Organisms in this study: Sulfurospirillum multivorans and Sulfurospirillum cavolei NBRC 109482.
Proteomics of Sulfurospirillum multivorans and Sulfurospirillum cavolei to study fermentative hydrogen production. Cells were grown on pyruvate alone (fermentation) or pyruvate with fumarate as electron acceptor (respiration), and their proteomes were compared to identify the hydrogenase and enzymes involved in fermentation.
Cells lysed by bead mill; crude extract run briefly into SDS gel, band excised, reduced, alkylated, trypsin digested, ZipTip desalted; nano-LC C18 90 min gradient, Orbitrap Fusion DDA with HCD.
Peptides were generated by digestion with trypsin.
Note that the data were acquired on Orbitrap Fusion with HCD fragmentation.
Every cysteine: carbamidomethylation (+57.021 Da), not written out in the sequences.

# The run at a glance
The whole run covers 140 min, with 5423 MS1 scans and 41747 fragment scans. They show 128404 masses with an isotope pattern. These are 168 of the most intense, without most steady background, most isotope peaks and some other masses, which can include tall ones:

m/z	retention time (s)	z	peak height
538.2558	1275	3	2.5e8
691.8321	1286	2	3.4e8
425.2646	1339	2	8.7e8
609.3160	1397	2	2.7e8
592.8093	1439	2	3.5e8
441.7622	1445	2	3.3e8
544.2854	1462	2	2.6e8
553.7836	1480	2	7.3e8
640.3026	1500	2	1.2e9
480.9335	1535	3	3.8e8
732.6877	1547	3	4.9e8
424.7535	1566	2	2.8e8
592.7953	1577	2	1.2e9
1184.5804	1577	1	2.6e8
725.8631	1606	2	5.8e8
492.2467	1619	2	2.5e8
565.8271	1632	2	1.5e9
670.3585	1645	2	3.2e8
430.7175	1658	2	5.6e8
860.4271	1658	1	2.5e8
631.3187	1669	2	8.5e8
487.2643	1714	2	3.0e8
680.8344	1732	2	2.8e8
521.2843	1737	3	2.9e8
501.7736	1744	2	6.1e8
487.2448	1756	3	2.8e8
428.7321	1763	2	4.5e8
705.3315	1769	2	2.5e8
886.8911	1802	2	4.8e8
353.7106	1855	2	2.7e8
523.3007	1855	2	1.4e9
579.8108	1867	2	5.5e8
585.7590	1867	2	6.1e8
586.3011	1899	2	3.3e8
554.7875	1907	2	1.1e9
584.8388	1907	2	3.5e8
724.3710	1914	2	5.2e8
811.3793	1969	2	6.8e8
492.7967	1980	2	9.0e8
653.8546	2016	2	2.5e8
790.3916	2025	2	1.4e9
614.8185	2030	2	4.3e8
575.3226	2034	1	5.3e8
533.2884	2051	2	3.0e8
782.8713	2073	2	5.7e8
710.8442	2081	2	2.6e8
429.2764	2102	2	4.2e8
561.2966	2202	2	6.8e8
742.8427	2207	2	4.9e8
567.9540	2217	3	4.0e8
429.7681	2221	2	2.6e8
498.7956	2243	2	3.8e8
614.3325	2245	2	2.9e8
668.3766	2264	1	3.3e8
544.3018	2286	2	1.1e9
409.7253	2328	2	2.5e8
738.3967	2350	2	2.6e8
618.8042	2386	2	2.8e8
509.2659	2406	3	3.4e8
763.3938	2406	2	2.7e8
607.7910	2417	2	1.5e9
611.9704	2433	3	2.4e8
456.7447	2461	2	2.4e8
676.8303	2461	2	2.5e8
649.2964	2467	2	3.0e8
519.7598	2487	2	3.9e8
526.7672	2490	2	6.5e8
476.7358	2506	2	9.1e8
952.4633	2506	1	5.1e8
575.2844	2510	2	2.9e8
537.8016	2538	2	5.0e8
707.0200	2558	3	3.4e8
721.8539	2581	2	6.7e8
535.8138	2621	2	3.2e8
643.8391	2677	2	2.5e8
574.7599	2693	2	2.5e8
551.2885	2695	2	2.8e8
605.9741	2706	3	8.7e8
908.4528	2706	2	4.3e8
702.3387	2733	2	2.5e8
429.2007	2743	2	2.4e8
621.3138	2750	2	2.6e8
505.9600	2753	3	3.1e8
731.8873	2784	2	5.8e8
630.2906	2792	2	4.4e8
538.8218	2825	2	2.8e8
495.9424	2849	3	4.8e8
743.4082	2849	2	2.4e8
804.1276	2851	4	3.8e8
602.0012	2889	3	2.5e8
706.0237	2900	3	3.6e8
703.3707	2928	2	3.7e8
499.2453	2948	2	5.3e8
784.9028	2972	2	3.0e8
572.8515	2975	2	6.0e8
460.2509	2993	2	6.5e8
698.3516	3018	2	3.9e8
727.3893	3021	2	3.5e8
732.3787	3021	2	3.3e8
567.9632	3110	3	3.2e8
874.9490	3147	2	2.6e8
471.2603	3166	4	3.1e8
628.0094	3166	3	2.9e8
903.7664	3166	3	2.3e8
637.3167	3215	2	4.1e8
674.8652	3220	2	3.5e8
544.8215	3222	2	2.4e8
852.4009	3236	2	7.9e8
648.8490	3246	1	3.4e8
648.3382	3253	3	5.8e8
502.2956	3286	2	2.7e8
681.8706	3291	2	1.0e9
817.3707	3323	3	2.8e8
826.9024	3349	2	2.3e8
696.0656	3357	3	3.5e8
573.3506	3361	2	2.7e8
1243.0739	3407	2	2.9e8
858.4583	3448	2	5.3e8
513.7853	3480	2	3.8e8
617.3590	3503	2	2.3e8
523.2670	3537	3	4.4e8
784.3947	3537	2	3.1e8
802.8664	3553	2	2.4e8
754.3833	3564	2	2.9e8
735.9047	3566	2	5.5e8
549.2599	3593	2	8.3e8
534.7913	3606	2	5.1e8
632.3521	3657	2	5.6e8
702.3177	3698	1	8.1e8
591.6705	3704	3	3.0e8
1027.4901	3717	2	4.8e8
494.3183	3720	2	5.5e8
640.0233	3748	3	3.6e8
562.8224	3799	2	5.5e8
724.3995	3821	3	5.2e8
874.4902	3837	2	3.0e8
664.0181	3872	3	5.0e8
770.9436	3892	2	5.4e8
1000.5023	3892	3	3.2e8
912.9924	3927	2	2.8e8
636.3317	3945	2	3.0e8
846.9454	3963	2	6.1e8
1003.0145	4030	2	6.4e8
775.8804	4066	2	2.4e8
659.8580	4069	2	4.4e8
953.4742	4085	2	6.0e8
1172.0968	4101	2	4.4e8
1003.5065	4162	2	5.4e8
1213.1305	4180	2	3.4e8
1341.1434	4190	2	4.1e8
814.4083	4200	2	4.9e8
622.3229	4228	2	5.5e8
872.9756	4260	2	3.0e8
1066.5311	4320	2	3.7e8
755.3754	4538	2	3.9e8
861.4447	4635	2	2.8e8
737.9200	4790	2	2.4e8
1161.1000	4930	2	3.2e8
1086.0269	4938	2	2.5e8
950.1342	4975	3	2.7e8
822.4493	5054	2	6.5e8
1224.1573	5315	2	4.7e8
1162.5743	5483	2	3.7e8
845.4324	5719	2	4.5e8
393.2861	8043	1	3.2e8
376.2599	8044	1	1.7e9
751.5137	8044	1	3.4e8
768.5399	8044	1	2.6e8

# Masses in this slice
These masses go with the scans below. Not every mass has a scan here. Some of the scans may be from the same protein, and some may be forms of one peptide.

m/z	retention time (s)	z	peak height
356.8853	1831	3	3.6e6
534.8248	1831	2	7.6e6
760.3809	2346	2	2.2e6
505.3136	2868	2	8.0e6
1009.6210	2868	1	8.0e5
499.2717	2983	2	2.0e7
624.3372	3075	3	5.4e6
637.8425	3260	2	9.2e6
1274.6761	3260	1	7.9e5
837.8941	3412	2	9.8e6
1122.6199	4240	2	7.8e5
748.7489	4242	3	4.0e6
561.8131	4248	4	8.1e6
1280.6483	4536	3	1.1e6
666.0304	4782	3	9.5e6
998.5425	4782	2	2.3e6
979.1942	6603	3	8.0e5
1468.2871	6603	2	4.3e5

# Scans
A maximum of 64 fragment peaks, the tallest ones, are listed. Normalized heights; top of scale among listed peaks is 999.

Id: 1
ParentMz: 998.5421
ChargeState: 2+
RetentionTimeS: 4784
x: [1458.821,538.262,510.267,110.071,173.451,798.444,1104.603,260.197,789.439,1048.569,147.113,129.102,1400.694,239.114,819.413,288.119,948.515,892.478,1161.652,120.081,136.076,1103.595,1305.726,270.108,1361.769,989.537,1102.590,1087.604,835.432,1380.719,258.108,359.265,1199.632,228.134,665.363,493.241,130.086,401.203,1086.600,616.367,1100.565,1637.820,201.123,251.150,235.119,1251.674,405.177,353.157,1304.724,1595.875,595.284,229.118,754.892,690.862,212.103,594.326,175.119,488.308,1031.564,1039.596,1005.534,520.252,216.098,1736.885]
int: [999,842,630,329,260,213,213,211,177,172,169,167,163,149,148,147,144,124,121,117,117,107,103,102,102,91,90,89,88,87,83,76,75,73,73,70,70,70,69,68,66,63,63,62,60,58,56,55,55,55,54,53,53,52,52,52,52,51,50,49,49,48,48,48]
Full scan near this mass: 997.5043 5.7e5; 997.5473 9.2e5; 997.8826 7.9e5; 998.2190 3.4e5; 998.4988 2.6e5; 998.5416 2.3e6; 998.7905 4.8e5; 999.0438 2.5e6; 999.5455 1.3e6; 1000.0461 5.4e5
Explained peaks:
ion	m/z
y1	147.113
y2	260.197
y3	359.265
y4	488.308
y5	616.367
y7	892.478
y9	1048.569
y10	1161.652
y12	1361.769
y13	1458.821
y14	1595.875
y14++	798.444
b3	288.119
b4	401.203
b5	538.262
b8	835.432
b9	948.515
b10	1005.534
b11	1104.603
b12	1251.674
b13	1380.719
b13++	690.862
b14++	754.892
b15	1637.820
b15++	819.413
b16	1736.885
y1-H2O	129.102
y1-NH3	130.086
y14-H2O++	789.439
b3-H2O	270.108
b5-H2O	520.252
b11-H2O	1086.600
a5	510.267
parent-H2O++	989.537
internal SL	201.123
internal EV	229.118
internal HP	235.119
internal LH	251.150
internal EQ	258.108
internal FEQ	405.177
imm H	110.071
imm F	120.081
b11-H2O M+1	1087.604
ID: ASELHPSLLGVFEQEVLK (confidence 99%)
Protein: N-acetyl-gamma-glutamyl-phosphate reductase (argC, A0AA86DYD9)

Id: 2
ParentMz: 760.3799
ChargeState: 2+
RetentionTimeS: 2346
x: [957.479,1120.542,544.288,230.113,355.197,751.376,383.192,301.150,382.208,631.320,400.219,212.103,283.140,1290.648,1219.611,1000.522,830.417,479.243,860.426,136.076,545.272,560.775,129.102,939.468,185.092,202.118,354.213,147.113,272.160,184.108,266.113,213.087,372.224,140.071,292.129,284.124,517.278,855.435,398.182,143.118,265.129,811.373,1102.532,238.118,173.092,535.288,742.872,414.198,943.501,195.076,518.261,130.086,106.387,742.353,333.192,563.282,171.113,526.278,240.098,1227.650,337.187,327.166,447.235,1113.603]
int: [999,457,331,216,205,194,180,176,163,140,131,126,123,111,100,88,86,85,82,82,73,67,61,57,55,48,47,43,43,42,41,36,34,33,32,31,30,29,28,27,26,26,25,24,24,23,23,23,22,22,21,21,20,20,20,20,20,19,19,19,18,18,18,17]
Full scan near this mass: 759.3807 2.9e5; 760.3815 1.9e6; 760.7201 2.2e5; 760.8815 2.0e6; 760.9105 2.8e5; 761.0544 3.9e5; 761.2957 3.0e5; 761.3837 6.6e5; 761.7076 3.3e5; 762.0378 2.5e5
Explained peaks:
ion	m/z
y1	147.113
y2	333.192
y4	447.235
y5	544.288
y6	631.320
y8	860.426
y9	957.479
y9++	479.243
y10	1120.542
y10++	560.775
y11	1219.611
y12	1290.648
b2	230.113
b3	301.150
b4	400.219
b5	563.282
y1-H2O	129.102
y1-NH3	130.086
y7-NH3	742.353
y9-H2O	939.468
y10-H2O	1102.532
b2-H2O	212.103
b2-NH3	213.087
b3-H2O	283.140
b3-NH3	284.124
b4-H2O	382.208
b4-NH3	383.192
b5-H2O	545.272
a2	202.118
a4	372.224
a5	535.288
parent-H2O++	751.376
internal AV-CO	143.118
internal AV	171.113
internal TA	173.092
internal SP	185.092
internal TAV	272.160
internal PTQ	327.166
internal PGGW	398.182
internal PTQS	414.198
imm Y	136.076
ID: QTAVYPTQSPGGWK (confidence 99%)
Protein: Allophanate hydrolase 2 subunit 1 (SMUL_2513, A0AA86DYY4)

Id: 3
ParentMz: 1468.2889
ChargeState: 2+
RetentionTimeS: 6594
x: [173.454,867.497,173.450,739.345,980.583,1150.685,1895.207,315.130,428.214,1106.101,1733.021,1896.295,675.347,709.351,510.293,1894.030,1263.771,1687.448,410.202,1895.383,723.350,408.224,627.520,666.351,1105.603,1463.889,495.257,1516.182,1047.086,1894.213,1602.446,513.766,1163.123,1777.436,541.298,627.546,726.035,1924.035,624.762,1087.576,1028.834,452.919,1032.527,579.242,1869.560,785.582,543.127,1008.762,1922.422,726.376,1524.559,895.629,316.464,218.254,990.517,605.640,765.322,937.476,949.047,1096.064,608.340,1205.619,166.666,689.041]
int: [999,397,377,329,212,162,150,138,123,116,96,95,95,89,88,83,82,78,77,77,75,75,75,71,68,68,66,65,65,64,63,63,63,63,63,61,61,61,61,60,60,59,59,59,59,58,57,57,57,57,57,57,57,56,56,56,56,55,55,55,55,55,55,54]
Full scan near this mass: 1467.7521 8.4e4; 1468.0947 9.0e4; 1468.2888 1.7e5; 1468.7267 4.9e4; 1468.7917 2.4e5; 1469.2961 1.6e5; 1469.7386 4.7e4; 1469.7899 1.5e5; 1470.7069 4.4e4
Explained peaks:
ion	m/z
y4	510.293
y7	867.497
y8	980.583
y10	1150.685
y11	1263.771
y13	1463.889
y16	1733.021
y20++	1105.603
b3	315.130
b4	428.214
b5	541.298
b7	726.376
b4-H2O	410.202
b7-NH3	709.351
y20++ M+1	1106.101
ID: EANLIANPGCYPTASILGILPFLSYLK (confidence 90%)
Protein: N-acetyl-gamma-glutamyl-phosphate reductase (argC, A0AA86DYD9)

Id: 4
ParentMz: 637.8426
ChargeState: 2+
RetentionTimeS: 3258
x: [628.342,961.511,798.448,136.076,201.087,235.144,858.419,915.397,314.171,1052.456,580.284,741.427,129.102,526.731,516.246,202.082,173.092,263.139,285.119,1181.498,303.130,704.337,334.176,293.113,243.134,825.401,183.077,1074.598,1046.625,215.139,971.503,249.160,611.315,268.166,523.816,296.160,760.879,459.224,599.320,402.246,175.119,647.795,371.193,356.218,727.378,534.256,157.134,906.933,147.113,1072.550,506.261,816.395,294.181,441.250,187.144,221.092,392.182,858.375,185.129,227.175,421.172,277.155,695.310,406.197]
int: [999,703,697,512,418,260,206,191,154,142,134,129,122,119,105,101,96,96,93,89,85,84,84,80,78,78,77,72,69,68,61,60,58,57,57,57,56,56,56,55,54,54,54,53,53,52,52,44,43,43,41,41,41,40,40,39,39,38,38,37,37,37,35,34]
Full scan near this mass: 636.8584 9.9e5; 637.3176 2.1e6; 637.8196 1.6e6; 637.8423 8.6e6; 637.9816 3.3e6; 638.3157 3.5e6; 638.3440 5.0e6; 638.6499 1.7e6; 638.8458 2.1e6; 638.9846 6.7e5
Explained peaks:
ion	m/z
y1	175.119
y3	402.246
y5	628.342
y6	741.427
y7	798.448
y8	961.511
y9	1074.598
b2	201.087
b3	314.171
b5	534.256
y5-NH3	611.315
b2-H2O	183.077
b3-H2O	296.160
b4-H2O	459.224
b5-H2O	516.246
a2	173.092
a5	506.261
internal AI-CO	157.134
internal AI	185.129
internal EI-CO	215.139
internal YG	221.092
internal EI	243.134
internal IY-CO	249.160
internal GLP	268.166
internal IY	277.155
internal IYG	334.176
imm Y	136.076
ID: EAIYGLPEINR (confidence 99%)
Protein: N-acetyl-gamma-glutamyl-phosphate reductase (argC, A0AA86DYD9)
Probable second peptide in the scan: VYEILLEHGYDYGNRA [z=3] - b2 263.139, b3 392.182, y5 580.284, y6 695.310, y7 858.375, y8 915.397, y9 1052.456, y10 1181.498

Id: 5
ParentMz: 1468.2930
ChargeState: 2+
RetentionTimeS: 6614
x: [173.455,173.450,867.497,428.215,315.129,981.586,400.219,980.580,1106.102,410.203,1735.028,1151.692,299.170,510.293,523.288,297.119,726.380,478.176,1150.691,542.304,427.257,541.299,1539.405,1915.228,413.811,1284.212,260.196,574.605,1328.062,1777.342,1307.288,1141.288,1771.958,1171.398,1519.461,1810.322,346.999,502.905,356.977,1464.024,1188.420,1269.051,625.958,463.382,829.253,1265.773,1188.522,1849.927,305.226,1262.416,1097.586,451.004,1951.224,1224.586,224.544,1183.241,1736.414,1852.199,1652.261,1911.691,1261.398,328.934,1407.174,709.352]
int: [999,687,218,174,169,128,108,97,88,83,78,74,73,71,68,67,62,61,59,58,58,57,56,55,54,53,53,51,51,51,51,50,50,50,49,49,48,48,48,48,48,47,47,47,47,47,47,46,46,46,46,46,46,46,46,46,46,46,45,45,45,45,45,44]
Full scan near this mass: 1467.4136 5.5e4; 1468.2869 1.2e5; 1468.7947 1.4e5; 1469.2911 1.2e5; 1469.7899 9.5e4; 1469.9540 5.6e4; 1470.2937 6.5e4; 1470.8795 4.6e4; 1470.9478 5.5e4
The same precursor as scan 3 and at about the same time. Recurring here: scan 3's b3, b4, b5, b7, y4, y7, y8 and y10.
Explained peaks:
ion	m/z
y2	260.196
y4	510.293
y7	867.497
y8	980.580
y10	1150.691
b3	315.129
b4	428.215
b5	541.299
b7	726.380
b3-H2O	297.119
b4-H2O	410.203
b5-H2O	523.288
b7-NH3	709.352
a4	400.219
internal ANL	299.170
internal PGCY	478.176
y10 M+1	1151.692
ID: EANLIANPGCYPTASILGILPFLSYLK (confidence 90%)
Protein: N-acetyl-gamma-glutamyl-phosphate reductase (argC, A0AA86DYD9)

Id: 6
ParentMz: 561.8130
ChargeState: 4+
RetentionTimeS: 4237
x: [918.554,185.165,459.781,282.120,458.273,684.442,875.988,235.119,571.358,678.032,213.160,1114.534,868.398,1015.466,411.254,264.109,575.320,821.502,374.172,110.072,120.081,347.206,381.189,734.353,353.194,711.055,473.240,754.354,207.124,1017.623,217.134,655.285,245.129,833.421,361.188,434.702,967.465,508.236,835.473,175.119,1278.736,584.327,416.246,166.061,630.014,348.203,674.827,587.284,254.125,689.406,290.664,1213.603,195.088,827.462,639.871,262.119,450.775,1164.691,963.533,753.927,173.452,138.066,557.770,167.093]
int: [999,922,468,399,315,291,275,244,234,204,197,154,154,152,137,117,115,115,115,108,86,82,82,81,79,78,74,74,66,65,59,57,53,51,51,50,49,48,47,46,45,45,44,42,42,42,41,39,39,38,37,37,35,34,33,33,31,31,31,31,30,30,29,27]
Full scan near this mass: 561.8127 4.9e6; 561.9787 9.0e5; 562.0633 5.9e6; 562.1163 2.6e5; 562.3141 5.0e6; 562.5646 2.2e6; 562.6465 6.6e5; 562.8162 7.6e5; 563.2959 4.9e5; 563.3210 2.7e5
Explained peaks:
ion	m/z
y1	175.119
y4	458.273
y5	571.358
y6	684.442
y7	821.502
y7++	411.254
y8	918.554
y8++	459.781
y9	1017.623
y10	1164.691
y11	1278.736
y11++	639.871
y12++	689.406
y13++	753.927
y14++	827.462
y15++	875.988
y15+++	584.327
y16+++	630.014
y18+++	678.032
y19+++	711.055
b2	213.160
y8-H2O++	450.775
a2	185.165
internal GH-CO	167.093
internal GH	195.088
internal HP-CO	207.124
internal PF-CO	217.134
internal HP	235.119
internal PF	245.129
internal NF	262.119
internal SGH-H2O	264.109
internal SGH	282.120
internal PHL	348.203
internal VNF	361.188
internal PFE	374.172
internal PFEV	473.240
internal PFEVN	587.284
internal PFEVNF	734.353
imm H	110.072
imm F	120.081
ID: LVSGHPFEVNFVPHLLPVSR (confidence 99%)
Protein: N-acetyl-gamma-glutamyl-phosphate reductase (argC, A0AA86DYD9)
Probable second peptide in the scan: HKDNILQFLPFSPK [z=3] - b3 381.189, y5 575.320, y7 835.473, y8 963.533

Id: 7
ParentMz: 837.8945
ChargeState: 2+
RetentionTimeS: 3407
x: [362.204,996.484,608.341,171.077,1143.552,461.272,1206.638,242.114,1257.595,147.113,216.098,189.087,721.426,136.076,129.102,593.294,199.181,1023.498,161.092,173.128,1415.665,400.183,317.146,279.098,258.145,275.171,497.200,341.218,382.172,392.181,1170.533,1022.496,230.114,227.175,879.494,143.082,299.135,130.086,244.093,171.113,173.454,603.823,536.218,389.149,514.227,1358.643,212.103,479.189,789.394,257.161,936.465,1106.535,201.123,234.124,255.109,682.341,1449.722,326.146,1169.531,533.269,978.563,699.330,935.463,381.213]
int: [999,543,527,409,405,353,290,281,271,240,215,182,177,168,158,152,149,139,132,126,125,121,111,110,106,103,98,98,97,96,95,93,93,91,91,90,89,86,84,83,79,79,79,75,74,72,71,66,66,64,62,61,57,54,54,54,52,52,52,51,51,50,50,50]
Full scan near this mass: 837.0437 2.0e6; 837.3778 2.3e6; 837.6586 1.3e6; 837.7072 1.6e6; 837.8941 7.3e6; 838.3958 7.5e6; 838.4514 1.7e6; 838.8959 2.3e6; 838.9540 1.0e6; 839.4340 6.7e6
Explained peaks:
ion	m/z
y1	147.113
y2	275.171
y3	362.204
y4	461.272
y5	608.341
y6	721.426
y8	996.484
y9	1143.552
y10	1257.595
y11	1358.643
y12	1415.665
b2	189.087
b4	317.146
y1-H2O	129.102
y1-NH3	130.086
y2-H2O	257.161
y2-NH3	258.145
y12-H2O++	699.330
b2-H2O	171.077
b3-H2O	242.114
b4-H2O	299.135
b5-H2O	400.183
b6-H2O	514.227
a2	161.092
internal TAG-H2O	212.103
internal TN	216.098
internal TAG	230.114
internal CDI	389.149
internal FCDI	536.218
ID: STAGTNFCDIFVSQK (confidence 99%)
Protein: N-acetyl-gamma-glutamyl-phosphate reductase (argC, A0AA86DYD9)

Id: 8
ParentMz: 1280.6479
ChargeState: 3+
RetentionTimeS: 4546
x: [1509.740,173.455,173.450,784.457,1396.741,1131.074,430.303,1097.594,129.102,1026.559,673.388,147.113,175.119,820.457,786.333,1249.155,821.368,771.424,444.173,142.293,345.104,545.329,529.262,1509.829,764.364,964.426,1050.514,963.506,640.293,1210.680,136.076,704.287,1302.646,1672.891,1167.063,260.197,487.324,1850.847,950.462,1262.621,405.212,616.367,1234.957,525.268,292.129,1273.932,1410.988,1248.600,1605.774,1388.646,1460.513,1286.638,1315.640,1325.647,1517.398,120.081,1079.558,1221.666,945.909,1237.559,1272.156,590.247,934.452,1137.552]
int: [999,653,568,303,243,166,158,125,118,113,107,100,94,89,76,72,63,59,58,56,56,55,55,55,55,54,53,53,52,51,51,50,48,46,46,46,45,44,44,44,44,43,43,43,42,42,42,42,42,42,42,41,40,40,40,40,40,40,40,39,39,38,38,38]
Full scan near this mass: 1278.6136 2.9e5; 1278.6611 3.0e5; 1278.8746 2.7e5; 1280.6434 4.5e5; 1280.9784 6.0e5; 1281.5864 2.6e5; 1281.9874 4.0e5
Explained peaks: no assignments
ID: no confident match

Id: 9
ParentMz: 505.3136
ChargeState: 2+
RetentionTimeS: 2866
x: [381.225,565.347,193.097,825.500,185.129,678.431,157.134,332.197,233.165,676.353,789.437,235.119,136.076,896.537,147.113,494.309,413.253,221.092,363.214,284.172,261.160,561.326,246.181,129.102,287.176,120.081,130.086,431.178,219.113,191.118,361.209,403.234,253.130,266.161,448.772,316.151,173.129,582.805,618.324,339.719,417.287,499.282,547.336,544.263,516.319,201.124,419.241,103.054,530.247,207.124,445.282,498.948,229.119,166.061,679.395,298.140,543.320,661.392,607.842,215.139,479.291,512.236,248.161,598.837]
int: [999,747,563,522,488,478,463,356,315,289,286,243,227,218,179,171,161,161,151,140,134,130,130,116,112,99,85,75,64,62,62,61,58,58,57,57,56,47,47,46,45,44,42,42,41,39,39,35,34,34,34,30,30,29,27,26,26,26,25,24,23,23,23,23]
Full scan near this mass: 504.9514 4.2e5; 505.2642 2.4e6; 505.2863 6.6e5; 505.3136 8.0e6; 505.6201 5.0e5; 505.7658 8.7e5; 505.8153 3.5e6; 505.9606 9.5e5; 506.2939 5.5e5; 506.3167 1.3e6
Explained peaks:
ion	m/z
y1	147.113
y2	284.172
y3	381.225
y4	494.309
y5	565.347
y6	678.431
y6++	339.719
y7	825.500
y7++	413.253
y8	896.537
y8++	448.772
b2	185.129
b3	332.197
b4	445.282
b5	516.319
y1-H2O	129.102
y1-NH3	130.086
y2-H2O	266.161
y3-H2O	363.214
a2	157.134
a4	417.287
internal AF-CO	191.118
internal PH-CO	207.124
internal AF	219.113
internal FL-CO	233.165
internal PH	235.119
internal FL	261.160
internal AFLA	403.234
internal ALPH	419.241
imm F	120.081
ID: LAFLALPHK (confidence 99%)
Protein: N-acetyl-gamma-glutamyl-phosphate reductase (argC, A0AA86DYD9)
Probable second peptide in the scan: GYLDSIDVK [z=2] - b2 221.092, y2 246.181, y3 361.209, y5 561.326, y6 676.353, y7 789.437

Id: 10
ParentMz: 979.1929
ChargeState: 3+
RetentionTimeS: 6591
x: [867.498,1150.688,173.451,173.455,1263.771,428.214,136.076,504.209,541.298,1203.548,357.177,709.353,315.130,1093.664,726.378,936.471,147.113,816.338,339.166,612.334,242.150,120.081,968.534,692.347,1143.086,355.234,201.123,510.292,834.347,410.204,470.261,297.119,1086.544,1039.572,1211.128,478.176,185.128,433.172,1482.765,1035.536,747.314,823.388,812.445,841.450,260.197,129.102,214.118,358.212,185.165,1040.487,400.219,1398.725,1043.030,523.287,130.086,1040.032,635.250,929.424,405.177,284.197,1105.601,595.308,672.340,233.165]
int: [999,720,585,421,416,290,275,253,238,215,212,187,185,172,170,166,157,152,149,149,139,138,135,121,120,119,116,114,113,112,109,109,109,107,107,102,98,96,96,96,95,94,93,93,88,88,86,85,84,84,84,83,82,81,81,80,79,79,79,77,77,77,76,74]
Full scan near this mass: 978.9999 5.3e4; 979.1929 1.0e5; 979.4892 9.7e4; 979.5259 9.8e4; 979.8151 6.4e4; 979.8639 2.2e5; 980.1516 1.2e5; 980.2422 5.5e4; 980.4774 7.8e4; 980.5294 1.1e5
Same neutral mass as scan 3, at another charge and at about the same time. The peaks in common include scan 3's b4, b5, b7, y4, y7, y10, y11 and y20++.
Explained peaks:
ion	m/z
y1	147.113
y2	260.197
y4	510.292
y7	867.498
y9	1093.664
y10	1150.688
y11	1263.771
y20++	1105.601
b3	315.130
b4	428.214
b5	541.298
b6	612.334
b7	726.378
b10	1040.487
b11	1203.548
y1-H2O	129.102
y1-NH3	130.086
b3-H2O	297.119
b4-H2O	410.204
b5-H2O	523.287
b6-NH3	595.308
b7-NH3	709.353
a4	400.219
internal IA	185.128
internal SI	201.123
internal ILG	284.197
internal LPF	358.212
internal PGCY	478.176
imm F	120.081
imm Y	136.076
ID: EANLIANPGCYPTASILGILPFLSYLK (confidence 99%)
Protein: N-acetyl-gamma-glutamyl-phosphate reductase (argC, A0AA86DYD9)
Probable second peptide in the scan: ADIGIAMGGVGSDAAIEAADIVIMTDEISK [z=3] - b4 357.177, b5 470.261, b7 672.340, y6 692.347, y7 823.388, y8 936.471, y9 1035.536

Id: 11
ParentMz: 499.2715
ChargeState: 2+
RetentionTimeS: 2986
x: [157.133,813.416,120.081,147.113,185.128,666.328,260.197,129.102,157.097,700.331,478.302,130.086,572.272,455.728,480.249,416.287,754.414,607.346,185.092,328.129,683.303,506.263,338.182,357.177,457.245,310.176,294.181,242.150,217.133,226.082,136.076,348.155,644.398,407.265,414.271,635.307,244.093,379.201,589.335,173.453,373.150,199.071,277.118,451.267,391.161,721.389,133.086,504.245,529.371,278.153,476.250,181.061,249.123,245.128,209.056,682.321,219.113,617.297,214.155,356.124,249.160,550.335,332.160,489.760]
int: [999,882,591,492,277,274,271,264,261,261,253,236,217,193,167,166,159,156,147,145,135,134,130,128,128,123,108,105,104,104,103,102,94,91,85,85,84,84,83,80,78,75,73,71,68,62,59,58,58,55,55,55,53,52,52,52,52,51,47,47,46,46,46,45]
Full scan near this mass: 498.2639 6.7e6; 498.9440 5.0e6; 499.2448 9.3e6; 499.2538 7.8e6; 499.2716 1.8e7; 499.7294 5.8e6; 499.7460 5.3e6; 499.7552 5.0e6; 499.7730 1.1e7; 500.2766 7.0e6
Explained peaks:
ion	m/z
y1	147.113
y2	310.176
y3	457.245
y4	572.272
y5	700.331
y6	813.416
b2	185.128
y1-H2O	129.102
y1-NH3	130.086
y5-H2O	682.321
y5-NH3	683.303
a2	157.133
internal LQ-CO	214.155
internal LQ	242.150
internal LQD	357.177
internal LQDF	504.245
imm F	120.081
imm Y	136.076
ID: AILQDFYK (confidence 99%)
Protein: N-acetyl-gamma-glutamyl-phosphate reductase (argC, A0AA86DYD9)
Probable second peptide in the scan: ENFEAFIK [z=2] - b2 244.093, y2 260.197, b3 391.161, y3 407.265, y4 478.302, y5 607.346, y6 754.414

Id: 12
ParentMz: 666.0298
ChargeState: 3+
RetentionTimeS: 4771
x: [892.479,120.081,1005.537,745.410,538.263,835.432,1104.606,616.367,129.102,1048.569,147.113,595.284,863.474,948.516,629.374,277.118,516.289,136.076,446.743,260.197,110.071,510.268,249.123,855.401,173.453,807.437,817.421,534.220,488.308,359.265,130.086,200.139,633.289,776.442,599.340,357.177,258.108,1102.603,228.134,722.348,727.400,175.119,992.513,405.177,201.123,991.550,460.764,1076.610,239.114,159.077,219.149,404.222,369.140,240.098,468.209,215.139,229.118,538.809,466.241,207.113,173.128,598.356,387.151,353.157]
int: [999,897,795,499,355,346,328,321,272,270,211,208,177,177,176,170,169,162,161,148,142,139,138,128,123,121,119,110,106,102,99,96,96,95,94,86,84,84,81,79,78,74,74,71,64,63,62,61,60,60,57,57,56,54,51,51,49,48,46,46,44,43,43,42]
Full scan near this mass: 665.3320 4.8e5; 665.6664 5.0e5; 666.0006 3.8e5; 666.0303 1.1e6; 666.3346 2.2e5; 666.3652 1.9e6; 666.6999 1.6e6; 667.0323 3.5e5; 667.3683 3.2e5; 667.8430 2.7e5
The same neutral mass as scan 1, at another charge and at about the same time. Recurring here: that scan's b11, y1, y2, y3, y4, y5, y7 and y9.
Explained peaks:
ion	m/z
y1	147.113
y2	260.197
y3	359.265
y4	488.308
y5	616.367
y6	745.410
y7	892.479
y7++	446.743
y8	991.550
y9	1048.569
b2	159.077
b5	538.263
b7	722.348
b8	835.432
b9	948.516
b10	1005.537
b11	1104.606
y1-H2O	129.102
y1-NH3	130.086
y5-H2O	598.356
y5-NH3	599.340
y6-H2O	727.400
b8-H2O	817.421
a5	510.268
a8	807.437
a11	1076.610
internal SL-CO	173.128
internal SL	201.123
internal EV	229.118
internal EQ-H2O	240.098
internal FE-CO	249.123
internal EQ	258.108
internal FE	277.118
internal QEV	357.177
internal EQE-H2O	369.140
internal EQE	387.151
internal FEQ	405.177
internal FEQE	534.220
imm H	110.071
imm F	120.081
ID: ASELHPSLLGVFEQEVLK (confidence 99%)
Protein: N-acetyl-gamma-glutamyl-phosphate reductase (argC, A0AA86DYD9)
Probable second peptide in the scan: THNLEPYFESFINNLR [z=3] - y1 175.119, b2 239.114, b3 353.157, b4 466.241, y4 516.289, b5 595.284, y5 629.374, y6 776.442, b7 855.401, y7 863.474, y8 992.513

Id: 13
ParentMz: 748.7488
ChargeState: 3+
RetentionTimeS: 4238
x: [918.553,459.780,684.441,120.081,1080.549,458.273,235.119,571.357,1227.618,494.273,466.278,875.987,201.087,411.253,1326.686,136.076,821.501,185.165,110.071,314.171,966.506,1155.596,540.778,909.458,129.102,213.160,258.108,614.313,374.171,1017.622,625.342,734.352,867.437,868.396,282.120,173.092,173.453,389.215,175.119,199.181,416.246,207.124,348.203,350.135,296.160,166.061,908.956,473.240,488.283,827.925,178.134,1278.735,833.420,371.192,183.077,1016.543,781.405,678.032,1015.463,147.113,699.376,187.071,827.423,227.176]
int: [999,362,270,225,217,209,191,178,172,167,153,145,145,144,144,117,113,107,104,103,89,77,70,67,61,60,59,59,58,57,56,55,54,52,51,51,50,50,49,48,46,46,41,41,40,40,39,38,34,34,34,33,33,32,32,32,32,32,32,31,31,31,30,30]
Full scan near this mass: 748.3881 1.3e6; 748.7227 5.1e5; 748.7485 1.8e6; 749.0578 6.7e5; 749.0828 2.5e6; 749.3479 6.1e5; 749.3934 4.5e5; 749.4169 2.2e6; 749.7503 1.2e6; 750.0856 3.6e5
The same neutral mass as scan 6, in a different charge state and at about the same time. Shared peaks include scan 6's y7, y7++, y8, y8++, y9, y11, y15++ and y18+++.
Explained peaks:
ion	m/z
y1	175.119
y4	458.273
y5	571.357
y6	684.441
y7	821.501
y7++	411.253
y8	918.553
y8++	459.780
y9	1017.622
y11	1278.735
y15++	875.987
y18++	1016.543
y18+++	678.032
b2	213.160
b5	494.273
b8	867.437
b9	966.506
b10	1080.549
b10++	540.778
b11	1227.618
b11++	614.313
b12	1326.686
a2	185.165
a5	466.278
internal LL-CO	199.181
internal HP-CO	207.124
internal LL	227.176
internal HP	235.119
internal SGH	282.120
internal PHL	348.203
internal PFE	374.171
internal PFEV	473.240
internal PFEVNF	734.352
imm H	110.071
imm F	120.081
ID: LVSGHPFEVNFVPHLLPVSR (confidence 99%)
Protein: N-acetyl-gamma-glutamyl-phosphate reductase (argC, A0AA86DYD9)

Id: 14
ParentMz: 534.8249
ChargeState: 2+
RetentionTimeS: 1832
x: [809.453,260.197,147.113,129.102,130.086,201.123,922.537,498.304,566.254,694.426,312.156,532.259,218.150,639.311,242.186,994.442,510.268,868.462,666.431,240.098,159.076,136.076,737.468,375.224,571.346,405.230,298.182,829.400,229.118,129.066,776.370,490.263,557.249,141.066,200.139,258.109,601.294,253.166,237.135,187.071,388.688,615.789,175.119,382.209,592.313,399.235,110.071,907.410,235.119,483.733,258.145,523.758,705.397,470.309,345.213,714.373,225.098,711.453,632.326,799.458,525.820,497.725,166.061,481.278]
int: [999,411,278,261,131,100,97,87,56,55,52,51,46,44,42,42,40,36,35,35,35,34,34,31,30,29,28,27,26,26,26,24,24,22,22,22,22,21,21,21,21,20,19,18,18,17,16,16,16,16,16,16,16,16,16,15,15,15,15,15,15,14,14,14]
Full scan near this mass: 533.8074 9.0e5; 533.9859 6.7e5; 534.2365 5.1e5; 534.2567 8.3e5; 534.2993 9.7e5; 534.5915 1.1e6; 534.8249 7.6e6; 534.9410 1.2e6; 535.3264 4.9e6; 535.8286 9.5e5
Explained peaks:
ion	m/z
y1	147.113
y2	260.197
y3	375.224
y5	571.346
y7	799.458
b3	399.235
b4	498.304
b5++	298.182
b6	694.426
b7	809.453
b7++	405.230
b8	922.537
y1-H2O	129.102
y1-NH3	130.086
y2-H2O	242.186
b2-NH3	253.166
b3-NH3	382.209
b4-NH3	481.278
a4	470.309
a6	666.431
parent-H2O++	525.820
internal EV-CO	201.123
internal EV	229.118
internal PVD	312.156
ID: IREVPVDIK (confidence 99%)
Protein: N-acetyl-gamma-glutamyl-phosphate reductase (argC, A0AA86DYD9)

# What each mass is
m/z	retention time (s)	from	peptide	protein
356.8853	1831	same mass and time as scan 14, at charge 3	IREVPVDIK	argC
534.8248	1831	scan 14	IREVPVDIK	argC
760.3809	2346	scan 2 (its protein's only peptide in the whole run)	QTAVYPTQSPGGWK	Allophanate hydrolase 2 subunit 1 (A0AA86DYY4) (rests on one peptide)
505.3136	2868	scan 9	LAFLALPHK	argC
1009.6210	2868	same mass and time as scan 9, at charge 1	LAFLALPHK	argC
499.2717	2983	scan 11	AILQDFYK	argC
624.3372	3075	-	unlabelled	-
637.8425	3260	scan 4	EAIYGLPEINR	argC
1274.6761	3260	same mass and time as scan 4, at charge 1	EAIYGLPEINR	argC
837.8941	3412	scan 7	STAGTNFCDIFVSQK	argC
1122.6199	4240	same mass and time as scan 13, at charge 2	LVSGHPFEVNFVPHLLPVSR	argC
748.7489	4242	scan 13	LVSGHPFEVNFVPHLLPVSR	argC
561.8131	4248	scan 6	LVSGHPFEVNFVPHLLPVSR	argC
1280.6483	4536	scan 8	unlabelled	-
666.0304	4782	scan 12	ASELHPSLLGVFEQEVLK	argC
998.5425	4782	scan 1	ASELHPSLLGVFEQEVLK	argC
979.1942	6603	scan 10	EANLIANPGCYPTASILGILPFLSYLK	argC
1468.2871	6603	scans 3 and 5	EANLIANPGCYPTASILGILPFLSYLK	argC

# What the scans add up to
- Scans 1, 3, 4, 5, 6, 7, 9, 10, 11, 12, 13 and 14: 8 peptides of N-acetyl-gamma-glutamyl-phosphate reductase (argC, A0AA86DYD9). These scans cover residues 43-60, 72-80, 125-135, 140-166, 219-238, 256-263 and 270-293 of its 337 residues.